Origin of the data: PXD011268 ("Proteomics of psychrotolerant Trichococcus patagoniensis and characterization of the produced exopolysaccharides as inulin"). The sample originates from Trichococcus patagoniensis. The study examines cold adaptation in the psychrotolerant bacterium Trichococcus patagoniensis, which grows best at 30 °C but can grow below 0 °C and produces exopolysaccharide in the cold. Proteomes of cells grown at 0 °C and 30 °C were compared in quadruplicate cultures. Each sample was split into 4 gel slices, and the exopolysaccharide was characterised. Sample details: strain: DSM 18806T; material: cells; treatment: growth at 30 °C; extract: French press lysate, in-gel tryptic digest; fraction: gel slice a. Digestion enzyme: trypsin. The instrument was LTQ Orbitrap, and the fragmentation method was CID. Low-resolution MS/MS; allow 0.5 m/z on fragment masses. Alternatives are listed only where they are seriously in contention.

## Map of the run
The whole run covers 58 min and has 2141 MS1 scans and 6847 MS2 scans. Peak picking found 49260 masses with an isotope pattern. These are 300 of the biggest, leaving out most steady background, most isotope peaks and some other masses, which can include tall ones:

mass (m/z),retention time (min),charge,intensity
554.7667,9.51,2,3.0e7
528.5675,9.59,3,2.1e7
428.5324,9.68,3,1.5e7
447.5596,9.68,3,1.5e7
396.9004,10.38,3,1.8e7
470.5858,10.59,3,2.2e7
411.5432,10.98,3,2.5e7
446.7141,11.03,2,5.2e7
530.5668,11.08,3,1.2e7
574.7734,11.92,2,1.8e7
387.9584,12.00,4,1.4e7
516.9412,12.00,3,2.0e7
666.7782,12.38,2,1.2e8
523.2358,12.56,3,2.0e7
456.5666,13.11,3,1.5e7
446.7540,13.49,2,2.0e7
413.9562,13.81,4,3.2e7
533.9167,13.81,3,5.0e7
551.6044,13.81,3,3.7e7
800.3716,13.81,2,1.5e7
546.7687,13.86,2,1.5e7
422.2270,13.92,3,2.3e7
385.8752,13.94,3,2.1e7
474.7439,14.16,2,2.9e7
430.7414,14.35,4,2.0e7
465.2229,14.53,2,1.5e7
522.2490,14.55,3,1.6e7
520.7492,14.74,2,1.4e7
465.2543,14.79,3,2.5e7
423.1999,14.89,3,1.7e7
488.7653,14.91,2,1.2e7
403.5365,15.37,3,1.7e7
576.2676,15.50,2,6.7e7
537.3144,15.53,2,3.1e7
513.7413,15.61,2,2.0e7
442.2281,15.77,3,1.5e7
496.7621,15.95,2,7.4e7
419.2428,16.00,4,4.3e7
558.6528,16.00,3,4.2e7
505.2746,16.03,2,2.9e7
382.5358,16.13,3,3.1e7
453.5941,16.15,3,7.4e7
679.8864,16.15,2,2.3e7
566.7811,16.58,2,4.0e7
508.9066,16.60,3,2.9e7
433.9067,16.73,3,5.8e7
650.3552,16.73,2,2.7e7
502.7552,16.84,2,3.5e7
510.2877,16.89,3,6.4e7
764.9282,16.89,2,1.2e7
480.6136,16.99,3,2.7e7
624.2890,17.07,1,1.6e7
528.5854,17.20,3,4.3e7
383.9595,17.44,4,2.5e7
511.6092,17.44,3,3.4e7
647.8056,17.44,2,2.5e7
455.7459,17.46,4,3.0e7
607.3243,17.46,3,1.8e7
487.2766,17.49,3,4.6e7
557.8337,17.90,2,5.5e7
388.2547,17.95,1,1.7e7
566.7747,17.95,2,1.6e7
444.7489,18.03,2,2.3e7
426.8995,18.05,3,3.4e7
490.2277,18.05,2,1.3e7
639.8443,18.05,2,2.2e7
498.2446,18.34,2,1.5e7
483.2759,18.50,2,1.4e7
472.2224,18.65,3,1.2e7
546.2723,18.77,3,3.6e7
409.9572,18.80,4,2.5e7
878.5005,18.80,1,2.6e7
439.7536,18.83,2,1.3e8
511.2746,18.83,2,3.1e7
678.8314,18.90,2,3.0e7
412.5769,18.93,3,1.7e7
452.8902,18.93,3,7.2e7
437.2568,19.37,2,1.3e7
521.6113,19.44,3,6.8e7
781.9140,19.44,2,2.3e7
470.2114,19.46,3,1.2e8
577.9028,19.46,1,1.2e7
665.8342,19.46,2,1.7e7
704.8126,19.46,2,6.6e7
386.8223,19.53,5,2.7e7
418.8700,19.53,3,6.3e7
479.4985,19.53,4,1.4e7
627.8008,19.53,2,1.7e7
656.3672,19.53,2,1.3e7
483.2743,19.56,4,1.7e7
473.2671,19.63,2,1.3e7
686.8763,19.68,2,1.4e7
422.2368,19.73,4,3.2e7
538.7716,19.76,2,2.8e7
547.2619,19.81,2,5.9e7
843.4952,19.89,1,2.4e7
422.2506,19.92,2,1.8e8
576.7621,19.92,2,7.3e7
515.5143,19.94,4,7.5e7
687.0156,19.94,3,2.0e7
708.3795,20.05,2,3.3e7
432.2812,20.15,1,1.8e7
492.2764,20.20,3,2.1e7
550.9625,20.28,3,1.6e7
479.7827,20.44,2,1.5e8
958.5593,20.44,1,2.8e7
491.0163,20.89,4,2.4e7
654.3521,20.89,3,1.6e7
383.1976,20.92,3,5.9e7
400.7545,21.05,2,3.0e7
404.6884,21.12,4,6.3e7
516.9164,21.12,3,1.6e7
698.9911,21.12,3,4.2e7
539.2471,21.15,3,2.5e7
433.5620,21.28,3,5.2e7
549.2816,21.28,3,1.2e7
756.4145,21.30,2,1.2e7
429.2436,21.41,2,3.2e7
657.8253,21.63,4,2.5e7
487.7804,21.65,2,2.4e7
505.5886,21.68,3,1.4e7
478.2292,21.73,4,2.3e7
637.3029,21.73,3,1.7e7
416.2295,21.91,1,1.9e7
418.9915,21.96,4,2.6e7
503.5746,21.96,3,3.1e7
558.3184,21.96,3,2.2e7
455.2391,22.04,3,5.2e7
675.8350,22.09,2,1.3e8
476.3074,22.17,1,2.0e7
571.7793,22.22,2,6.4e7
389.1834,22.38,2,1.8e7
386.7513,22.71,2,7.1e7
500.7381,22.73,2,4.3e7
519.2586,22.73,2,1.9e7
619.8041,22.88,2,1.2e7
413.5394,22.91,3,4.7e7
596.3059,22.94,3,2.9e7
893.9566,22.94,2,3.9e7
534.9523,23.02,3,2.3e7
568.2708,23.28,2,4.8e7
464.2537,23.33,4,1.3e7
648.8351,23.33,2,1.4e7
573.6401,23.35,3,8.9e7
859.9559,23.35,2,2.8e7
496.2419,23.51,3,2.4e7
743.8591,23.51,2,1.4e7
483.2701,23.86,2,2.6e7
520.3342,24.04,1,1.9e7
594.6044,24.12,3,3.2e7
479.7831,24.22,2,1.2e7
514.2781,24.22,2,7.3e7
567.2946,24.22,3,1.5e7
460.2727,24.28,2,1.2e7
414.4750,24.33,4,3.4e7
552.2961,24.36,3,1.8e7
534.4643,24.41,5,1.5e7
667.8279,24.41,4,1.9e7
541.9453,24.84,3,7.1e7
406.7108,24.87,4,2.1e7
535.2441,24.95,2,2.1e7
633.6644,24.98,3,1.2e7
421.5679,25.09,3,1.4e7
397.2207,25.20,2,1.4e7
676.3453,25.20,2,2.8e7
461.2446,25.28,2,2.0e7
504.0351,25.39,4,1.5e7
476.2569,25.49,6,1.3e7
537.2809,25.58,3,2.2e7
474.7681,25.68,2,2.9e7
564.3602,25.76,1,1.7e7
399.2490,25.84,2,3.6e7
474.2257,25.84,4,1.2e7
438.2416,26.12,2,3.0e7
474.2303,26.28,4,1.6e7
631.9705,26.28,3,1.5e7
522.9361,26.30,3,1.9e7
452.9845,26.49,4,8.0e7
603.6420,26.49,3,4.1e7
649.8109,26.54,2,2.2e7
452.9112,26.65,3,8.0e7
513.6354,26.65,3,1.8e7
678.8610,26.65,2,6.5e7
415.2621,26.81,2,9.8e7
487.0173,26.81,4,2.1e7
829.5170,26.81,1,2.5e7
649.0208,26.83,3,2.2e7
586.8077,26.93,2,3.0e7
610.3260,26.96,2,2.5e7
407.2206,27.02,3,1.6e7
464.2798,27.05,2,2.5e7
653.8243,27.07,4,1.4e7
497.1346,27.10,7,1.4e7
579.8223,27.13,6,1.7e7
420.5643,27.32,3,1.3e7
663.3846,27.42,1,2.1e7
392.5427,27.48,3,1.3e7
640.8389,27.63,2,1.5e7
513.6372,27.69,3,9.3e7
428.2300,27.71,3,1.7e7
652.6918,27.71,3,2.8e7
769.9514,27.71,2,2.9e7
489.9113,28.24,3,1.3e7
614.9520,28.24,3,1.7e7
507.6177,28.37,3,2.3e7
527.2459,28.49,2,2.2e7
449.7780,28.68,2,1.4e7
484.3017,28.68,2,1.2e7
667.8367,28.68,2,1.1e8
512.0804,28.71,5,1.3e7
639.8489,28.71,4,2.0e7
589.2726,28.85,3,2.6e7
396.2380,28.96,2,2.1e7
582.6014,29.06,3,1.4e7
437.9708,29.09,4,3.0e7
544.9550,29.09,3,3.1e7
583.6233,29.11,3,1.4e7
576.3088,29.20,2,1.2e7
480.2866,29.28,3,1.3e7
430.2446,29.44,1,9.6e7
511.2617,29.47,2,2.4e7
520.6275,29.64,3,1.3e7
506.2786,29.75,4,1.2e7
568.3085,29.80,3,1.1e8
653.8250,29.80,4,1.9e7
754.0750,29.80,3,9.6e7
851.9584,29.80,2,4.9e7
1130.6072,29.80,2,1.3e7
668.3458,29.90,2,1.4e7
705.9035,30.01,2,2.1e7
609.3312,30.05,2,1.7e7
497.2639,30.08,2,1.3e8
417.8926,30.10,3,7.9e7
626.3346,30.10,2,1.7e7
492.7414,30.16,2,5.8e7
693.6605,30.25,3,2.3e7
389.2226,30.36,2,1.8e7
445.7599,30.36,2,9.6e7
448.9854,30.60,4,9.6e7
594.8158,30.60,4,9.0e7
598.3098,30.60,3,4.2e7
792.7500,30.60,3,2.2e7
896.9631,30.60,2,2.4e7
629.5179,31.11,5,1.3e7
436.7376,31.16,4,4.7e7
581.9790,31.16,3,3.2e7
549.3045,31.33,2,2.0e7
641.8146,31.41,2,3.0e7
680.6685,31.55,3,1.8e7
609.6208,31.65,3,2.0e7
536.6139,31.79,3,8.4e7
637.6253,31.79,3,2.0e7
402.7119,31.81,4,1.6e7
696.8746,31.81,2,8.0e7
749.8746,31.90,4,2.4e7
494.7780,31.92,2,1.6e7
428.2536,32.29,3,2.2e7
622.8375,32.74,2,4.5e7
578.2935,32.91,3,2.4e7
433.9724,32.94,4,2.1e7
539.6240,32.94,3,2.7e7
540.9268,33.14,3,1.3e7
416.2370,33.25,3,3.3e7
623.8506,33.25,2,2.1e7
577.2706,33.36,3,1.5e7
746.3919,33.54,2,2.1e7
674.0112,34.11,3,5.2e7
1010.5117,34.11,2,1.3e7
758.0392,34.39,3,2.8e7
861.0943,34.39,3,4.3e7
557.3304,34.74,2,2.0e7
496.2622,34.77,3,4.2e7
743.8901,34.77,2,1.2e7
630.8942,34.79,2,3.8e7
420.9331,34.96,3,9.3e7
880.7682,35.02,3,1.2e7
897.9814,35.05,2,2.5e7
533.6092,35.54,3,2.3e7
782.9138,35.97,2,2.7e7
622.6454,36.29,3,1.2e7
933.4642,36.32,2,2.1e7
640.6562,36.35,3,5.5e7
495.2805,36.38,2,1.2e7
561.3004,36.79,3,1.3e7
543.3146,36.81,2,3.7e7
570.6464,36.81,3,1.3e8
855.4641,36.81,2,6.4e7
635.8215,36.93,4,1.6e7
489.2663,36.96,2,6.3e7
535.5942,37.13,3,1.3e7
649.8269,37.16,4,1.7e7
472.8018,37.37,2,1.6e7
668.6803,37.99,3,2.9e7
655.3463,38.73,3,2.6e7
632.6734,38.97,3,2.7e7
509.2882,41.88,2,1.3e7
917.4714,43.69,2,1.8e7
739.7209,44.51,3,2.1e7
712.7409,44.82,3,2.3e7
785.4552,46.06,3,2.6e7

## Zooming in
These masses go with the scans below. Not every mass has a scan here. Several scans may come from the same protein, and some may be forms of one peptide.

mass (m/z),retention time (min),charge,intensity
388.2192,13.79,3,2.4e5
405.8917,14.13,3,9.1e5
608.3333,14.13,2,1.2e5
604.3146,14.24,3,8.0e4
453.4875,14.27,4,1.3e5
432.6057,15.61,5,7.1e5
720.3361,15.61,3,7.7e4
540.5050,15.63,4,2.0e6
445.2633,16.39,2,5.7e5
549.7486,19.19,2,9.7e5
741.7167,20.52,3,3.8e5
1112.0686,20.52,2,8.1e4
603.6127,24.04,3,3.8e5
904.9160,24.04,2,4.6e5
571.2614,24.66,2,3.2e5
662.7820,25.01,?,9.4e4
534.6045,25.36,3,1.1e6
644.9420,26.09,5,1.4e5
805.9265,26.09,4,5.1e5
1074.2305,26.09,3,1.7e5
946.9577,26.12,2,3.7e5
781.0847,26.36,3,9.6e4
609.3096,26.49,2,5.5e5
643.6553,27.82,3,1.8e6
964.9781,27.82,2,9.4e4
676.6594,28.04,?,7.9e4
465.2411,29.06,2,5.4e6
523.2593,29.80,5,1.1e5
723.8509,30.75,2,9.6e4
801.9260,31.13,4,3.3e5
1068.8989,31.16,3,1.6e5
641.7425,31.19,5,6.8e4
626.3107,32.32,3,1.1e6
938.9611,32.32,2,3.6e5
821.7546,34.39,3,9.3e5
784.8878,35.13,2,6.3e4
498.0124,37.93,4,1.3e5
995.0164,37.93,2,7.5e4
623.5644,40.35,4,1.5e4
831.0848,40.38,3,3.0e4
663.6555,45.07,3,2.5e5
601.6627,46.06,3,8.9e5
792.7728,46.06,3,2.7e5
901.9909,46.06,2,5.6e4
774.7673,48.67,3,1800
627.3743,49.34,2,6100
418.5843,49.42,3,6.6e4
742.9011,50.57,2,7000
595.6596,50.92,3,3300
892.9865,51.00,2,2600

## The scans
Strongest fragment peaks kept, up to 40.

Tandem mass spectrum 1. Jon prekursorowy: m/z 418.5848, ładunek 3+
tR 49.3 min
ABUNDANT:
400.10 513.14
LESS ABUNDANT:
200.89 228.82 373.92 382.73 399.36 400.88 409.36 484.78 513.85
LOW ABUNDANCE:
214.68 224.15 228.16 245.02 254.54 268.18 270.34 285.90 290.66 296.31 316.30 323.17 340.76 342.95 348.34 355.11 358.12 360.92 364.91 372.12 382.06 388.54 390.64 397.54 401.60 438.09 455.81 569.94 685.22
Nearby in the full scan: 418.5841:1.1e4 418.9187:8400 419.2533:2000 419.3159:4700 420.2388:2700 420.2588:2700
What it could be: {"DLGGLIFIHLR": 0.99}
From: Aspartate--tRNA ligase (aspS, A0A2T5IKC0)
Matched peaks: y5 (685.22), y6(2+) (400.10), y8(2+) (484.78), y9(2+) (513.14), b3 (285.90), b4 (342.95), a2 (200.89), b2 or b5(2+) (228.82)

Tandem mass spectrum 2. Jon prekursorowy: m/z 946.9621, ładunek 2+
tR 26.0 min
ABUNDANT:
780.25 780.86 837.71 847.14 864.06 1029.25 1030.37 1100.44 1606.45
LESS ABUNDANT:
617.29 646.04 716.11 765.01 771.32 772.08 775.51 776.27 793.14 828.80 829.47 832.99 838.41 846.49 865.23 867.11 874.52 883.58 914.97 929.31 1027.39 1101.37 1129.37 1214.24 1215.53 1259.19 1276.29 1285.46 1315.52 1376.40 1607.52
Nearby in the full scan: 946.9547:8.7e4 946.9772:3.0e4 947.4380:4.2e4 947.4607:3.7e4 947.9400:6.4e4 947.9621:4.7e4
What it could be: {"AFDPM(ox)TNAPSEVSAAQLK": 0.90}
From: Aspartate--tRNA ligase (aspS, A0A2T5IKC0)
Matched peaks: y6 (617.29), y7 (716.11), y10 (1029.25), y11 (1100.44), y12 (1214.24), y13 (1315.52), y15(2+) (780.86), y16(2+) (837.71), b7 (793.14), b8 (864.06), b12 (1276.29), y15-H2O(2+) (771.32), y16-H2O(2+) (828.80), b7-NH3 (776.27), b8-NH3 (847.14), b12-NH3 (1259.19), a7 (765.01), b8 13C (865.23), y10 13C (1030.37), y11 13C (1101.37)

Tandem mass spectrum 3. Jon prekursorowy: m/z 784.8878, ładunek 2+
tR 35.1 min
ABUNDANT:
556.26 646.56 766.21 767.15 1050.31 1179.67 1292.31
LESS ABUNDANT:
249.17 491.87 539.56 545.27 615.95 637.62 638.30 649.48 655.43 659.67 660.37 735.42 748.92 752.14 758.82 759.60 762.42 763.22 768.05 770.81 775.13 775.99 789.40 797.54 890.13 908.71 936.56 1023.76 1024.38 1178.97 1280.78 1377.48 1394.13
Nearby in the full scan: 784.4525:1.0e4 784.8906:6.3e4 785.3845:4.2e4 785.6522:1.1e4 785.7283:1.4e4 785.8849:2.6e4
What it could be: {"YIIENFEDEQIR": 0.99}
From: Vitamin B12-dependent ribonucleotide reductase (C8U37_11010, A0A2T5IJT7)
Matched peaks: y4 (545.27), y5 (660.37), y6 (789.40), y7 (936.56), y8 (1050.31), y9 (1179.67), y10 (1292.31), y10(2+) (646.56), b8 (1024.38), b6-H2O (762.42), b6-NH3 (763.22), b11-NH3 (1377.48), a2 (249.17), precursor-H2O(2+) (775.99)

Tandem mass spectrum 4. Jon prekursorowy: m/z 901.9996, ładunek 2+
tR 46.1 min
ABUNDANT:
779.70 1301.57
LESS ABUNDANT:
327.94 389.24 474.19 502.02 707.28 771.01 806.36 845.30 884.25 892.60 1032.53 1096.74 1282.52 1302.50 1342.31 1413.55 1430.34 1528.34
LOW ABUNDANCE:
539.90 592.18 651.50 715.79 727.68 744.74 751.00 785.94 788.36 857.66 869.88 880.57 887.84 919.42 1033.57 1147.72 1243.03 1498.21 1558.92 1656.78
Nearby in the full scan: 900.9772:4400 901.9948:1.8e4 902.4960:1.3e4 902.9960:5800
What it could be: {"LMGAEPGDLLVFVADKK": 0.99}
From: Aspartate--tRNA ligase (aspS, A0A2T5IKC0)
Matched peaks: y6 (707.28), y7 (806.36), y8 (919.42), y9 (1032.53), y12 (1301.57), y12(2+) (651.50), y13(2+) (715.79), y15(2+) (779.70), y16(2+) (845.30), b5 (502.02), b9 (884.25), b13 (1342.31), b14 (1413.55), b15 (1528.34), b16 (1656.78), y7-H2O (788.36), a5 (474.19), b8 or y15-H2O(2+) (771.01), precursor-H2O(2+) (892.60), y9 13C (1033.57), y12 13C (1302.50)

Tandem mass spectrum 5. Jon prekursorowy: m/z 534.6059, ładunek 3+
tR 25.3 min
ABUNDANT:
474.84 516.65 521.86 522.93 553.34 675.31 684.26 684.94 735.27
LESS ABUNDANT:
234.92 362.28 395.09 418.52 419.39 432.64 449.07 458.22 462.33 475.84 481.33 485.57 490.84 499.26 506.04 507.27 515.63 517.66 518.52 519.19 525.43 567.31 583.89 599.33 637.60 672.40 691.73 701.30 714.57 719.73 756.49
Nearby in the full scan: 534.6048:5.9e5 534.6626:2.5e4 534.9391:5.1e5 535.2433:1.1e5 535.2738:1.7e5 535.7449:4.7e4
What it could be: no peptide assigned

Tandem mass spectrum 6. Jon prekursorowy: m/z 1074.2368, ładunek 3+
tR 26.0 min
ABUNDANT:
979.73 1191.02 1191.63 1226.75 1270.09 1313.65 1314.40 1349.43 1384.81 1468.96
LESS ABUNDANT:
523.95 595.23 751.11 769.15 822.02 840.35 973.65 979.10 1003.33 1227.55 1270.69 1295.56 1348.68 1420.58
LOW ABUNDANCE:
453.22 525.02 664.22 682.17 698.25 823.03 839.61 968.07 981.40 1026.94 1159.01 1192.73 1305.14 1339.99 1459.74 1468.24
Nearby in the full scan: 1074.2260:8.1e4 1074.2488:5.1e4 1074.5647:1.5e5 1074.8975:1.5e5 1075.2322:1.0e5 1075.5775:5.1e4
What it could be: {"AAAAPAAASSAPTSSGVVAAAANPNKQVLAM(ox)PSVR": 0.90}
From: Dihydrolipoamide acetyltransferase component of pyruvate dehydrogenase complex (C8U37_101219, A0A2T5IRD0)
Matched peaks: y24(2+) (1191.63), y25(2+) (1226.75), y26(2+) (1270.09), y27(2+) (1313.65), y28(2+) (1349.43), y29(2+) (1384.81), y31(2+) (1468.96), y31(3+) (979.73), y32(3+) (1003.33), y33(3+) (1026.94), b6 (453.22), b8 (595.23), b9 (682.17), b10 (769.15), b11 (840.35), y31-H2O(2+) (1459.74), b9-H2O (664.22)

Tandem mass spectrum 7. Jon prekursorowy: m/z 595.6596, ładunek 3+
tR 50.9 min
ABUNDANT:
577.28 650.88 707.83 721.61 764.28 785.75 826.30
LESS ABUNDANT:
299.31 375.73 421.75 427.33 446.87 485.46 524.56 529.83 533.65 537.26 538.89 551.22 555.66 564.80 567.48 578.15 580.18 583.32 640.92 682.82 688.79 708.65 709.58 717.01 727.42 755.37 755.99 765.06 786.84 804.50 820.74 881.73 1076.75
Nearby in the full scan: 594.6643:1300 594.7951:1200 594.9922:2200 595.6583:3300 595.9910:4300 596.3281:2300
What it could be: {"SGLLNEILHVVNTM(ox)TK": 0.90}
From: GTP diphosphokinase (C8U37_10946, A0A2T5IKE5)
Matched peaks: y11(2+) (650.88), y12(2+) (707.83), y13(2+) (764.28), b5 (485.46), b7 (727.42), b10 (1076.75), b10(2+) (538.89), y10-H2O(2+) (577.28), y9(2+) or b10-H2O(2+) (529.83)

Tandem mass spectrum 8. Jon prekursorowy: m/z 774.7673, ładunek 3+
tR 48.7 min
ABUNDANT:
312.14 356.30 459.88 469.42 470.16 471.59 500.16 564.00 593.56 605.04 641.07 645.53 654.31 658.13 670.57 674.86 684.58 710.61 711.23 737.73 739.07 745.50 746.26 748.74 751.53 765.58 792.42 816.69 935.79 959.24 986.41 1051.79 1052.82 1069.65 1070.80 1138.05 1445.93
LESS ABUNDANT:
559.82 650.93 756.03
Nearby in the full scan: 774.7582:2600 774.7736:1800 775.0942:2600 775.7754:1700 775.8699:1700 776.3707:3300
What it could be: none found

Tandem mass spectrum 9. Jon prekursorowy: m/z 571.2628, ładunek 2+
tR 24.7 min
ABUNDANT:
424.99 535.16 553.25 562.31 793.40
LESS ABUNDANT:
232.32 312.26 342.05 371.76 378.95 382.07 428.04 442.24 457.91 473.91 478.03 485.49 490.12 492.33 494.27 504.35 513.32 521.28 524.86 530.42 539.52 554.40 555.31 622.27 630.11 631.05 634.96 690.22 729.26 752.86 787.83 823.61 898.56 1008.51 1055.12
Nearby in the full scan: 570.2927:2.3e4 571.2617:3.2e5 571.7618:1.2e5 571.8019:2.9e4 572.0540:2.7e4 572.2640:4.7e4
What it could be: {"QM(ox)LMGAGFDR": 0.55, "QMLM(ox)GAGFDR": 0.35}
From: Aspartate--tRNA ligase (aspS, A0A2T5IKC0)
Matched peaks (top candidate): y4 (494.27), y6 (622.27), a4 (492.33), precursor-H2O(2+) (562.31)

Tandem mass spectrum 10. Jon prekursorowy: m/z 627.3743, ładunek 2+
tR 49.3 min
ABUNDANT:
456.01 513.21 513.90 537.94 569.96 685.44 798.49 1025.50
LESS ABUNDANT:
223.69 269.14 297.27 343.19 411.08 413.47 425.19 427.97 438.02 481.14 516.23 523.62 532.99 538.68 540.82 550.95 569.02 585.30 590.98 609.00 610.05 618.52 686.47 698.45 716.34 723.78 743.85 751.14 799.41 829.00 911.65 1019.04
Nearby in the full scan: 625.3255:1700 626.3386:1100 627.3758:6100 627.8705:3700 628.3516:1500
What it could be: {"DLGGLIFIHLR": 0.99}
From: Aspartate--tRNA ligase (aspS, A0A2T5IKC0)
Matched peaks: y3 (425.19), y4 (537.94), y5 (685.44), y6 (798.49), y7 (911.65), y9 (1025.50), y9(2+) (513.21), y10(2+) (569.96), b6 (569.02), b7 (716.34), b5-H2O (438.02), b7-H2O (698.45), b5 or y7(2+) (456.01), precursor-H2O(2+) (618.52), y5 13C (686.47), y6 13C (799.41)

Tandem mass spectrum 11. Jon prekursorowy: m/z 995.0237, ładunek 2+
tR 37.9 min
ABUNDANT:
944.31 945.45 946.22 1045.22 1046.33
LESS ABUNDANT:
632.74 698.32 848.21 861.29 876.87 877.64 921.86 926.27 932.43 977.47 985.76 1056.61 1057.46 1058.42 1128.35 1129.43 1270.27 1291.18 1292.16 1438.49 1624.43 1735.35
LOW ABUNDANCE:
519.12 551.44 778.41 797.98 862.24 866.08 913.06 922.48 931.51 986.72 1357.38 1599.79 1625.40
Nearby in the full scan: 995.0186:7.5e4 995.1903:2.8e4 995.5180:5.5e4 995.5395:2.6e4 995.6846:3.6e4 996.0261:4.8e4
What it could be: {"VHQGEFYALPQSPQLFK": 0.99}
From: Aspartate--tRNA ligase (aspS, A0A2T5IKC0)
Matched peaks: y8 (944.31), y9 (1057.46), y10 (1128.35), y12 (1438.49), y14 (1624.43), y15(2+) (876.87), b6 (698.32), b7 (861.29), b8 (932.43), b9 (1045.22), b11 (1270.27), b12 (1357.38), b15(2+) (848.21), b16(2+) (921.86), y8-H2O (926.27), precursor-H2O(2+) (985.76), b7 13C (862.24), y8 13C (945.45), b9 13C (1046.33), y9 13C (1058.42), y10 13C (1129.43), y14 13C (1625.40)

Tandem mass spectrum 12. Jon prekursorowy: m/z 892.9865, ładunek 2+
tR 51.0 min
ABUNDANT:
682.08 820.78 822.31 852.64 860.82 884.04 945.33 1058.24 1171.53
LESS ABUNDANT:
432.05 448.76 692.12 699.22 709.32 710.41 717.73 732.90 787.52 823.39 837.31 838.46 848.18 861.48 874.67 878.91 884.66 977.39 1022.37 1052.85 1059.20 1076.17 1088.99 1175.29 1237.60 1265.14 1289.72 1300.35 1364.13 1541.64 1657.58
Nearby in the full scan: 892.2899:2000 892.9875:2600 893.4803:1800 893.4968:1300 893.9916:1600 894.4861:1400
What it could be: {"SGLLNEILHVVNTM(ox)TK": 0.99}
From: GTP diphosphokinase (C8U37_10946, A0A2T5IKE5)
Matched peaks: y8 (945.33), y9 (1058.24), y10 (1171.53), y11 (1300.35), y14(2+) (820.78), b9 (977.39), b10 (1076.17), b11 (1175.29), y6-NH3 (692.12), b8-H2O (822.31), a7 (699.22), y6 or b7-H2O (709.32), precursor-H2O(2+) (884.04), b8-H2O 13C (823.39), y9 13C (1059.20)

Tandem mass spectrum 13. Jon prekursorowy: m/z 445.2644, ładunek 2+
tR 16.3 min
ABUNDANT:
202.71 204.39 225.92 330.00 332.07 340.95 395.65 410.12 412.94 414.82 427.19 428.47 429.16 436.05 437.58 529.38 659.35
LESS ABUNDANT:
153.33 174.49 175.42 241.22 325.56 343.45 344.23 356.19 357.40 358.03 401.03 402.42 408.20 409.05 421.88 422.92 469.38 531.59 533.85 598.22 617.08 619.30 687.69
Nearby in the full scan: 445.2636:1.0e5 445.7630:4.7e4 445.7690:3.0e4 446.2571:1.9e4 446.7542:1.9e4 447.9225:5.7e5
What it could be: {"VMKDVLGK": 0.90}
From: Aspartate--tRNA ligase (aspS, A0A2T5IKC0)
Matched peaks: y6 (659.35), precursor-H2O(2+) (436.05)

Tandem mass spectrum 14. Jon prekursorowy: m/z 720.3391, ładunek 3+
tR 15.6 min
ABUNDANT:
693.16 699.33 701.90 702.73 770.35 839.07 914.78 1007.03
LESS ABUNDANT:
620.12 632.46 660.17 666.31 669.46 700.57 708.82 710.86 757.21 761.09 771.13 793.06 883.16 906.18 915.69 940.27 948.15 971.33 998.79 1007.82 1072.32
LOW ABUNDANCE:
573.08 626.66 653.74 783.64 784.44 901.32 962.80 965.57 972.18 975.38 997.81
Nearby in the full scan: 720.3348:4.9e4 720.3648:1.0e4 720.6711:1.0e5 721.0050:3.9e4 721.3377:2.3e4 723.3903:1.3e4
What it could be: {"YTAM(ox)HHPFTRPNDEDLAK": 0.99}
From: Aspartate--tRNA ligase (aspS, A0A2T5IKC0)
Matched peaks: y8 (901.32), y12(2+) (701.90), y13(2+) (770.35), y14(2+) (839.07), y16(2+) (948.15), y16(3+) (632.46), b5 (620.12), b6 (757.21), b13(2+) (793.06), b15(2+) (914.78), b16(2+) (971.33), b17(2+) (1007.03)

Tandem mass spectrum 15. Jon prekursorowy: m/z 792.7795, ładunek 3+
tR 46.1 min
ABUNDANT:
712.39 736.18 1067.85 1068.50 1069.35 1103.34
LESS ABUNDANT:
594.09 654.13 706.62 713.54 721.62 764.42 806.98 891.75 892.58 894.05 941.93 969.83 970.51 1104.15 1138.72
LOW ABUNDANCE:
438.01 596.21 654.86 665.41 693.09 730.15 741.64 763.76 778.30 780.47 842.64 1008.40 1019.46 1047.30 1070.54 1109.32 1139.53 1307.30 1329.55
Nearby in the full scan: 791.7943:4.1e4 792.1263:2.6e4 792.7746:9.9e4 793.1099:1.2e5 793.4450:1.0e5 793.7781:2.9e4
What it could be: no reliable match

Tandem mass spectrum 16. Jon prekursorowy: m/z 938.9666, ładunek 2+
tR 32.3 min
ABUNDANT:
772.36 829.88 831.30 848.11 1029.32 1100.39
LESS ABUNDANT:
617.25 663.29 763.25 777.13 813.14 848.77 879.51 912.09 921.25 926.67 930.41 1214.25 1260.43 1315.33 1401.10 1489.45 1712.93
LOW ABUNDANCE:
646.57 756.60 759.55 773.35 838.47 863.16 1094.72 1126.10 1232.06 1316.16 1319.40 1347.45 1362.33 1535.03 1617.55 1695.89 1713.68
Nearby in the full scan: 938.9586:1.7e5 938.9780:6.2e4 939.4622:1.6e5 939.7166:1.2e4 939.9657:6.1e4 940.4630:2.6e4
Compared with scan 2, this peptide measures about 15.99 Da lighter. Shared peaks include that scan's y6, y10, y11, y12 and y13. Shifted by that mass, divided by the ion's charge: scan 2's b7 to 777.13, b8 to 848.11, b12 to 1260.43, y16(2+) to 829.88.
What it could be: {"AFDPMTNAPSEVSAAQLK": 0.99}
From: Aspartate--tRNA ligase (aspS, A0A2T5IKC0)
Matched peaks: y6 (617.25), y10 (1029.32), y11 (1100.39), y12 (1214.25), y13 (1315.33), y15(2+) (772.36), y16(2+) (829.88), b6 (663.29), b7 (777.13), b8 (848.11), b12 (1260.43), b13 (1347.45), b15 (1489.45), b16 (1617.55), y15-H2O(2+) (763.25), b8-NH3 (831.30), b17-NH3 (1713.68), a13 (1319.40), y13 13C (1316.16)

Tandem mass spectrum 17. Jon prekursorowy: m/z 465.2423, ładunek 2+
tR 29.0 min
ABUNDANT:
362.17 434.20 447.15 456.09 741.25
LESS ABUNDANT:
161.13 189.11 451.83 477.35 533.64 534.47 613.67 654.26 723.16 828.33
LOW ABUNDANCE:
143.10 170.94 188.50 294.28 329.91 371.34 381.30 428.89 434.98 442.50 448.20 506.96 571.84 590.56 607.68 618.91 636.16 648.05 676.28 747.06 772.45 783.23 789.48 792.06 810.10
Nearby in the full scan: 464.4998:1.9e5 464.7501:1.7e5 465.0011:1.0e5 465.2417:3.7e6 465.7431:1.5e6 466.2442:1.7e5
What it could be: {"TSSFNVFK": 0.99}
From: Aspartate--tRNA ligase (aspS, A0A2T5IKC0)
Matched peaks: y2 (294.28), y5 (654.26), y6 (741.25), y6(2+) (371.34), y7 (828.33), b2 (189.11), b6 (636.16), b7 (783.23), y6-H2O (723.16), y6-H2O(2+) (362.17), b2-H2O (170.94), a2 (161.13), precursor-H2O(2+) (456.09)

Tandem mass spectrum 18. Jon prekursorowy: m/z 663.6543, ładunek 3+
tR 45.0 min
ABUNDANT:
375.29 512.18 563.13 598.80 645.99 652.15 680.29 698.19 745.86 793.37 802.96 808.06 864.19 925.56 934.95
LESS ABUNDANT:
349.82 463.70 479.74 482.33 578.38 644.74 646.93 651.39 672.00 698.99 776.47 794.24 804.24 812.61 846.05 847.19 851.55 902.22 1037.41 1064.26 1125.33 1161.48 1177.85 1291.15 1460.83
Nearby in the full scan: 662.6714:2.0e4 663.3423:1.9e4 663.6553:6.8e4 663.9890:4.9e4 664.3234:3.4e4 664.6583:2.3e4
What it could be: no reliable match

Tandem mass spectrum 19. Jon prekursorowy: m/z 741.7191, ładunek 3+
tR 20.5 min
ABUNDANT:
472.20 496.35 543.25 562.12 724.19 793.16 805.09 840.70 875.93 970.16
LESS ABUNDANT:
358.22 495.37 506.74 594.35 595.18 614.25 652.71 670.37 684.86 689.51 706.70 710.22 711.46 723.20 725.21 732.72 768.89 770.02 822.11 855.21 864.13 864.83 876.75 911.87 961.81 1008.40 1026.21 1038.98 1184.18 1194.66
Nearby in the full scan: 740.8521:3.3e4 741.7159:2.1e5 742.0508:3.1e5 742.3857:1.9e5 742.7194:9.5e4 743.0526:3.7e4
What it could be: {"AAAAPAAASSAPTSSGVVAAAANPNK": 0.90}
From: Dihydrolipoamide acetyltransferase component of pyruvate dehydrogenase complex (C8U37_101219, A0A2T5IRD0)
Matched peaks: y3 (358.22), y4 (472.20), y5 (543.25), y6 (614.25), y9 (855.21), y22(2+) (970.16), b8 (595.18), b17(2+) (684.86), b19(2+) (770.02), b21(2+) (840.70), b25(2+) (1038.98)

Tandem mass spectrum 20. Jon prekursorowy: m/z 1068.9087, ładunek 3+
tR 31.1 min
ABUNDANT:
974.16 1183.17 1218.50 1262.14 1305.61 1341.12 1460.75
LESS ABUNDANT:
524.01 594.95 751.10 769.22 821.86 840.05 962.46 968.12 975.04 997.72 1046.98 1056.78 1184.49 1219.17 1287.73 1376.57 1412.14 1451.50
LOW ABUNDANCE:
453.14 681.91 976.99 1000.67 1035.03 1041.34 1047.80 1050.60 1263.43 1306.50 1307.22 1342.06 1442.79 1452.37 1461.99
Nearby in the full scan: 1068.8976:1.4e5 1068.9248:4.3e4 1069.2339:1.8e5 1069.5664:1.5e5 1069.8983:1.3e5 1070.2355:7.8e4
Against scan 6, the neutral mass is about 15.98 Da lighter. The peaks in common include that scan's b6, b8, b9, b10 and b11. Moved by the same mass, divided by the ion's charge: that scan's y24(2+) to 1183.17, y25(2+) to 1218.50, y26(2+) to 1262.14, y27(2+) to 1305.61, y28(2+) to 1341.12.
What it could be: {"AAAAPAAASSAPTSSGVVAAAANPNKQVLAMPSVR": 0.90}
From: Dihydrolipoamide acetyltransferase component of pyruvate dehydrogenase complex (C8U37_101219, A0A2T5IRD0)
Matched peaks: y24(2+) (1183.17), y25(2+) (1218.50), y26(2+) (1262.14), y27(2+) (1305.61), y28(2+) (1341.12), y29(2+) (1376.57), y30(2+) (1412.14), y31(2+) (1460.75), y31(3+) (974.16), y32(3+) (997.72), b6 (453.14), b7 (524.01), b8 (594.95), b9 (681.91), b10 (769.22), b11 (840.05), y31-H2O(2+) (1451.50), b10-H2O (751.10), y19(2+) or y31-H2O(3+) (968.12)

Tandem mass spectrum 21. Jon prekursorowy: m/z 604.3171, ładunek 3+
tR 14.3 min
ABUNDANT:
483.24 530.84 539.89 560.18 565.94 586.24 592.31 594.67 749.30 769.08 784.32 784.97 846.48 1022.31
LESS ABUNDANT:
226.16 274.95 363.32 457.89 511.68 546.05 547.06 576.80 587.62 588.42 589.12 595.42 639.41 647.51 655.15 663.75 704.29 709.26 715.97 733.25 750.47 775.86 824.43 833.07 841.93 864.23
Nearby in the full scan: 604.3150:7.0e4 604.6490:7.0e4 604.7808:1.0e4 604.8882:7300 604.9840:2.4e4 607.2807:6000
What it could be: {"DKHKAEQQLDTIEQK": 0.99}
From: GTP diphosphokinase (C8U37_10946, A0A2T5IKE5)
Matched peaks: y2 (274.95), y6 (733.25), y7 (846.48), y12(2+) (715.97), y13(2+) (784.32), y14(3+) (565.94), b6 (709.26), b8(2+) (483.24), b9(2+) (539.89), b12(2+) (704.29), b13(2+) (769.08), b14(2+) (833.07), b2-H2O (226.16), b9-H2O(2+) (530.84), b10-H2O(2+) (588.42)

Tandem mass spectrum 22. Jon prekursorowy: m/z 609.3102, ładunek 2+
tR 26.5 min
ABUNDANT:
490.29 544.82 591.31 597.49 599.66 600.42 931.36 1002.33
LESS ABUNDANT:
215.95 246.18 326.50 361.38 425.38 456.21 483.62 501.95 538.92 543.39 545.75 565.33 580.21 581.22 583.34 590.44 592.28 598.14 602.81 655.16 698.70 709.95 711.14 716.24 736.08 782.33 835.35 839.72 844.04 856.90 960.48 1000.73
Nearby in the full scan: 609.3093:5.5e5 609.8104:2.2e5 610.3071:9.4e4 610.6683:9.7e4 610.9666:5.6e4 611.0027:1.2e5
What it could be: {"NTASQILEDAR": 0.99}
From: Ribonuclease Y (rny, A0A2T5ILG4)
Matched peaks: y2 (246.18), y4 (490.29), y6 (716.24), y8 (931.36), y9 (1002.33), b2 (215.95), b6-NH3 (598.14), b5 or y9(2+) (501.95), precursor-H2O(2+) (600.42)

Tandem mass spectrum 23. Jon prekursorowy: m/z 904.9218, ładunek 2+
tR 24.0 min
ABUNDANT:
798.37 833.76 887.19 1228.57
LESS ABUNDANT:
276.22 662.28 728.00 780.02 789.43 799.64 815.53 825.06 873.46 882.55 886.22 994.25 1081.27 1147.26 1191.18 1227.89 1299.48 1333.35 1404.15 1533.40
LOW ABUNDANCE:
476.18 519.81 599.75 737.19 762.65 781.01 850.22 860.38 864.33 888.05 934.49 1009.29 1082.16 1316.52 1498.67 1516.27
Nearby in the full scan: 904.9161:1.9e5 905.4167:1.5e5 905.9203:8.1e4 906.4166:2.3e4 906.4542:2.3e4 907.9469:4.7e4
What it could be: {"AAAPAQAFSSNMGEAETR": 0.99}
From: Dihydrolipoamide acetyltransferase component of pyruvate dehydrogenase complex (C8U37_101219, A0A2T5IRD0)
Matched peaks: y2 (276.22), y4 (476.18), y6 (662.28), y9 (994.25), y10 (1081.27), y11 (1228.57), y12 (1299.48), y14 (1498.67), y15(2+) (798.37), y16(2+) (833.76), b8 (728.00), b9 (815.53), b12 (1147.26), b14 (1333.35), b16 (1533.40), y15-H2O(2+) (789.43), y17-H2O(2+) (860.38), b14-NH3 (1316.52), b16-NH3 (1516.27), y10 13C (1082.16)

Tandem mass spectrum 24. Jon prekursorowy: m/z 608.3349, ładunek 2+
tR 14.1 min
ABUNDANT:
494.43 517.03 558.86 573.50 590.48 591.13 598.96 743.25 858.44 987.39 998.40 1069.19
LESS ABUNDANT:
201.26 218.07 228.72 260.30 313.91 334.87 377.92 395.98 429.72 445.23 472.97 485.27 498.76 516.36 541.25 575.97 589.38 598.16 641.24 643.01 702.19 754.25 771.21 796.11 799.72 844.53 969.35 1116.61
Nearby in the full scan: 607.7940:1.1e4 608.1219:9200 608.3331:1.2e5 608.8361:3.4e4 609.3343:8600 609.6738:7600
What it could be: {"VEEDGLKGAVAK": 0.99}
From: Aspartate--tRNA ligase (aspS, A0A2T5IKC0)
Matched peaks: y2 (218.07), y5 (445.23), y6 (573.50), y8 (743.25), y9 (858.44), y9(2+) (429.72), y10 (987.39), y10(2+) (494.43), y11 (1116.61), y11(2+) (558.86), b4 (472.97), b6 (643.01), b7 (771.21), b10 (998.40), b11 (1069.19), y10-H2O (969.35), y10-H2O(2+) (485.27), b7-NH3 (754.25), precursor-H2O(2+) (598.96)

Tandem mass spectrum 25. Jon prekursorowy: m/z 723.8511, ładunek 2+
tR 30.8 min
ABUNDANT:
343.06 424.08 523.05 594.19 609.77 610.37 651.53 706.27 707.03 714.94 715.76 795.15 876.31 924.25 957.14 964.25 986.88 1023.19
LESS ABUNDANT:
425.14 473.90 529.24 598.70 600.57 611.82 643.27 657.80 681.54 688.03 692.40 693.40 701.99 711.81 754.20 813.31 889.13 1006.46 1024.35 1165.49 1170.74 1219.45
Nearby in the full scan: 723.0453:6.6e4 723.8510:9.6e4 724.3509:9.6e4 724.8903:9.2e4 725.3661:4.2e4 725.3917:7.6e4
What it could be: {"DINM(ox)YTGIVNYK": 0.98}
From: Vitamin B12-dependent ribonucleotide reductase (C8U37_11010, A0A2T5IJT7)
Matched peaks: y3 (424.08), y4 (523.05), y8 (957.14), y10(2+) (609.77), b3 (343.06), b6 (754.20), b8 (924.25), b9 (1023.19), precursor-H2O(2+) (714.94), b9 13C (1024.35)

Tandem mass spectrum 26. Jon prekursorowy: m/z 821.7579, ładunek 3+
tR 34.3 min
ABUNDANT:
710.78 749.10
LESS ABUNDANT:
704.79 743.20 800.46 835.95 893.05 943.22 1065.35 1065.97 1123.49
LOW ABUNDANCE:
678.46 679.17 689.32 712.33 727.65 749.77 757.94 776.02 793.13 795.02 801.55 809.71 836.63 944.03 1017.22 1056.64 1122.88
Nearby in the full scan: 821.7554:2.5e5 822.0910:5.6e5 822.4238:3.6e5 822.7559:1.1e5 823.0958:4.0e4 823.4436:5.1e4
What it could be: {"AFDPM(ox)TNAPSEVSAAQLKELSLK": 0.90}
From: Aspartate--tRNA ligase (aspS, A0A2T5IKC0)
Matched peaks: y15(2+) (800.46), y16(2+) (835.95), y17(2+) (893.05), y20(2+) (1065.97), y20(3+) (710.78), y21(3+) (749.10), y20-H2O(3+) (704.79)

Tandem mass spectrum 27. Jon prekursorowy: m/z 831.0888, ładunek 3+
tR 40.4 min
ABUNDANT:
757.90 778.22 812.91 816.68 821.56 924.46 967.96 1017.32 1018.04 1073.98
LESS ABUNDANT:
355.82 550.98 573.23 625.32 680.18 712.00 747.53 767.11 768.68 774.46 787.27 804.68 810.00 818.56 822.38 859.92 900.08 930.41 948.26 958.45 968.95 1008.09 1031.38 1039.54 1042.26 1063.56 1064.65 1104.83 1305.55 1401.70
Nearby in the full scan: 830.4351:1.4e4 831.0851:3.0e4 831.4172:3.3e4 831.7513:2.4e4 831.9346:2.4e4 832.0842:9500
What it could be: {"SAADLVSEATVSVVTLPNDDM(ox)KGR": 0.90}
From: Ribonuclease Y (rny, A0A2T5ILG4)
Matched peaks: y8 (948.26), y16(2+) (859.92), y17(2+) (924.46), y18(2+) (967.96), y19(2+) (1017.32), y20(2+) (1073.98), y8-H2O (930.41)

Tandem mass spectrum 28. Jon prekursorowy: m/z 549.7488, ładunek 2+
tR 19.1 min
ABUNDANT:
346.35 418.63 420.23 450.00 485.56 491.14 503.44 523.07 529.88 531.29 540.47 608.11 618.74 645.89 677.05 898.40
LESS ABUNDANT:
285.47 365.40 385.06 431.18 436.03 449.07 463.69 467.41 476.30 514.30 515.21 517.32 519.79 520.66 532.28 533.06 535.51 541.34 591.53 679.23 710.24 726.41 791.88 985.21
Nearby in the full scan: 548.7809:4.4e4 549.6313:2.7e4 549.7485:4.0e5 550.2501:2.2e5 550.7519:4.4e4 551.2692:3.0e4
What it could be: {"ISYDEAMNR": 0.95}
From: Aspartate--tRNA ligase (aspS, A0A2T5IKC0)
Matched peaks: y3 (420.23), y4 (491.14), y7 (898.40), y7(2+) (450.00), y8 (985.21), b5 (608.11), b6 (679.23), precursor-H2O(2+) (540.47)

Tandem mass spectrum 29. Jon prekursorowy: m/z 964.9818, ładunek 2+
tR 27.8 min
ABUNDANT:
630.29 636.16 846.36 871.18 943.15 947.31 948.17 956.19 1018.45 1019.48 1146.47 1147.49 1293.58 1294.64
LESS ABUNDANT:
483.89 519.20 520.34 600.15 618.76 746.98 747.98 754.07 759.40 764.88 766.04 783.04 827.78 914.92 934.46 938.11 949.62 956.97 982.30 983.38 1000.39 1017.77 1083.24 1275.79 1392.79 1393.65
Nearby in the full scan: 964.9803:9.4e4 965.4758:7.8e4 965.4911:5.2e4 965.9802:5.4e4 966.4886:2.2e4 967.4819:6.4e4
Relative to scan 17, the neutral mass is about 999.48 Da heavier. Recurring here: that scan's b6 and b7. Shifted by that mass, divided by the ion's charge: that scan's y2 to 1293.58 (y12 here), y6(2+) to 871.18 (y16(2+) here).
What it could be: {"TSSFNVFKATSENGGQVR": 0.99}
From: Aspartate--tRNA ligase (aspS, A0A2T5IKC0)
Matched peaks: y6 (630.29), y7 (759.40), y8 (846.36), y9 (947.31), y10 (1018.45), y11 (1146.47), y12 (1293.58), y13 (1392.79), y14(2+) (754.07), y16(2+) (871.18), y17(2+) (914.92), b6 (636.16), b7 (783.04), b9 (982.30), b10 (1083.24), y10-H2O (1000.39), y12-H2O (1275.79), b5-H2O (519.20), precursor-H2O(2+) (956.19), y9 13C (948.17), b9 13C (983.38), y10 13C (1019.48), y11 13C (1147.49), y12 13C (1294.64), y13 13C (1393.65)

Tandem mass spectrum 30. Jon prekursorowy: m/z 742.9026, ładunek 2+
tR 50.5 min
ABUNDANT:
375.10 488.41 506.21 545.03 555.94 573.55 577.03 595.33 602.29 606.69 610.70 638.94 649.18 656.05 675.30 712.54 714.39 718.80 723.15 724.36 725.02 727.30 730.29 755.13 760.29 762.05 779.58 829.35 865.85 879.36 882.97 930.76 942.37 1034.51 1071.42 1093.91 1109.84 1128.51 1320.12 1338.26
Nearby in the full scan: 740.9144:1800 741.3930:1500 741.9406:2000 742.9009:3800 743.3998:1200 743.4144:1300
What it could be: no confident match

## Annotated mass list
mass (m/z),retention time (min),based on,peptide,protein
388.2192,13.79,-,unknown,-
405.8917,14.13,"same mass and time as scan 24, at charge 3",VEEDGLKGAVAK,aspS
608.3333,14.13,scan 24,VEEDGLKGAVAK,aspS
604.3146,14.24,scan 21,DKHKAEQQLDTIEQK,GTP diphosphokinase (A0A2T5IKE5)
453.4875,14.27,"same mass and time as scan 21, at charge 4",DKHKAEQQLDTIEQK,GTP diphosphokinase (A0A2T5IKE5)
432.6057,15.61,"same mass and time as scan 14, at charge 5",YTAM(ox)HHPFTRPNDEDLAK,aspS
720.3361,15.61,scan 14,YTAM(ox)HHPFTRPNDEDLAK,aspS
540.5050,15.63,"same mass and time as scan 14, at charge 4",YTAM(ox)HHPFTRPNDEDLAK,aspS
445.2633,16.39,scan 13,VMKDVLGK,aspS
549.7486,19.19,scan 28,ISYDEAMNR,aspS
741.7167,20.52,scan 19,AAAAPAAASSAPTSSGVVAAAANPNK,Dihydrolipoamide acetyltransferase component of pyruvate dehydrogenase complex (A0A2T5IRD0)
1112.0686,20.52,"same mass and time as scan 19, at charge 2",AAAAPAAASSAPTSSGVVAAAANPNK,Dihydrolipoamide acetyltransferase component of pyruvate dehydrogenase complex (A0A2T5IRD0)
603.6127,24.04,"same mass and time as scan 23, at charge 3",AAAPAQAFSSNMGEAETR,Dihydrolipoamide acetyltransferase component of pyruvate dehydrogenase complex (A0A2T5IRD0)
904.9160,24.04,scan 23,AAAPAQAFSSNMGEAETR,Dihydrolipoamide acetyltransferase component of pyruvate dehydrogenase complex (A0A2T5IRD0)
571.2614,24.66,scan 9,QM(ox)LMGAGFDR (site uncertain),aspS
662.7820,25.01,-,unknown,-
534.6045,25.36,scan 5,unknown,-
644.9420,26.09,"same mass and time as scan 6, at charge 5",AAAAPAAASSAPTSSGVVAAAANPNKQVLAM(ox)PSVR,Dihydrolipoamide acetyltransferase component of pyruvate dehydrogenase complex (A0A2T5IRD0)
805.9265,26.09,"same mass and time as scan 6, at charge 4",AAAAPAAASSAPTSSGVVAAAANPNKQVLAM(ox)PSVR,Dihydrolipoamide acetyltransferase component of pyruvate dehydrogenase complex (A0A2T5IRD0)
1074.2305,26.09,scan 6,AAAAPAAASSAPTSSGVVAAAANPNKQVLAM(ox)PSVR,Dihydrolipoamide acetyltransferase component of pyruvate dehydrogenase complex (A0A2T5IRD0)
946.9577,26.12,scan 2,AFDPM(ox)TNAPSEVSAAQLK,aspS
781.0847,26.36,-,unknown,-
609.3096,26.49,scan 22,NTASQILEDAR,rny
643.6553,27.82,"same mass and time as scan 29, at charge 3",TSSFNVFKATSENGGQVR,aspS
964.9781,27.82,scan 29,TSSFNVFKATSENGGQVR,aspS
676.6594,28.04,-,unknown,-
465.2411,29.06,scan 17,TSSFNVFK,aspS
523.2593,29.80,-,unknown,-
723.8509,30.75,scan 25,DINM(ox)YTGIVNYK,Vitamin B12-dependent ribonucleotide reductase (A0A2T5IJT7)
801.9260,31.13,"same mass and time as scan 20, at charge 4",AAAAPAAASSAPTSSGVVAAAANPNKQVLAMPSVR,Dihydrolipoamide acetyltransferase component of pyruvate dehydrogenase complex (A0A2T5IRD0)
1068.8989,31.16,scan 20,AAAAPAAASSAPTSSGVVAAAANPNKQVLAMPSVR,Dihydrolipoamide acetyltransferase component of pyruvate dehydrogenase complex (A0A2T5IRD0)
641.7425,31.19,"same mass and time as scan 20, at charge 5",AAAAPAAASSAPTSSGVVAAAANPNKQVLAMPSVR,Dihydrolipoamide acetyltransferase component of pyruvate dehydrogenase complex (A0A2T5IRD0)
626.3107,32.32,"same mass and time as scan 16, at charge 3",AFDPMTNAPSEVSAAQLK,aspS
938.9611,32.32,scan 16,AFDPMTNAPSEVSAAQLK,aspS
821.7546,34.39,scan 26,AFDPM(ox)TNAPSEVSAAQLKELSLK,aspS
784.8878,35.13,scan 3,YIIENFEDEQIR,Vitamin B12-dependent ribonucleotide reductase (A0A2T5IJT7)
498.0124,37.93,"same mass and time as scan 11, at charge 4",VHQGEFYALPQSPQLFK,aspS
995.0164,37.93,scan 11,VHQGEFYALPQSPQLFK,aspS
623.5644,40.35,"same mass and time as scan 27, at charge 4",SAADLVSEATVSVVTLPNDDM(ox)KGR,rny
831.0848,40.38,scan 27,SAADLVSEATVSVVTLPNDDM(ox)KGR,rny
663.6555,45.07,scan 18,unknown,-
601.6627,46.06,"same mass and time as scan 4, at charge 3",LMGAEPGDLLVFVADKK,aspS
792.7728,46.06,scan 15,unknown,-
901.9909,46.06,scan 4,LMGAEPGDLLVFVADKK,aspS
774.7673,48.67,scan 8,unknown,-
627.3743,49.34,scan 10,DLGGLIFIHLR,aspS
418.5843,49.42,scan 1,DLGGLIFIHLR,aspS
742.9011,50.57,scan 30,unknown,-
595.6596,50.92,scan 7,SGLLNEILHVVNTM(ox)TK,GTP diphosphokinase (A0A2T5IKE5)
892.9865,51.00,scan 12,SGLLNEILHVVNTM(ox)TK,GTP diphosphokinase (A0A2T5IKE5)

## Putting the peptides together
- Scans 1, 2, 4, 9, 10, 11, 13, 14, 16, 17, 24, 26, 28 and 29: 12 peptides of Aspartate--tRNA ligase (aspS, A0A2T5IKC0). These scans cover residues 31-41, 187-213, 260-267, 276-284, 307-324, 360-371, 383-399, 445-462 and 561-583 of its 588 residues.
- Scans 3 and 25: 2 peptides of Vitamin B12-dependent ribonucleotide reductase (C8U37_11010, A0A2T5IJT7). These scans cover residues 279-290 and 306-317 of its 843 residues.
- Scans 6, 19, 20 and 23: 3 peptides of Dihydrolipoamide acetyltransferase component of pyruvate dehydrogenase complex (C8U37_101219, A0A2T5IRD0). These scans cover residues 199-233 and 301-318 of its 547 residues.
- Scans 7, 12 and 21: 2 peptides of GTP diphosphokinase (C8U37_10946, A0A2T5IKE5). These scans cover residues 560-574 and 671-686 of its 736 residues.
- Scans 22 and 27: 2 peptides of Ribonuclease Y (rny, A0A2T5ILG4). These scans cover residues 37-47 and 200-223 of its 519 residues.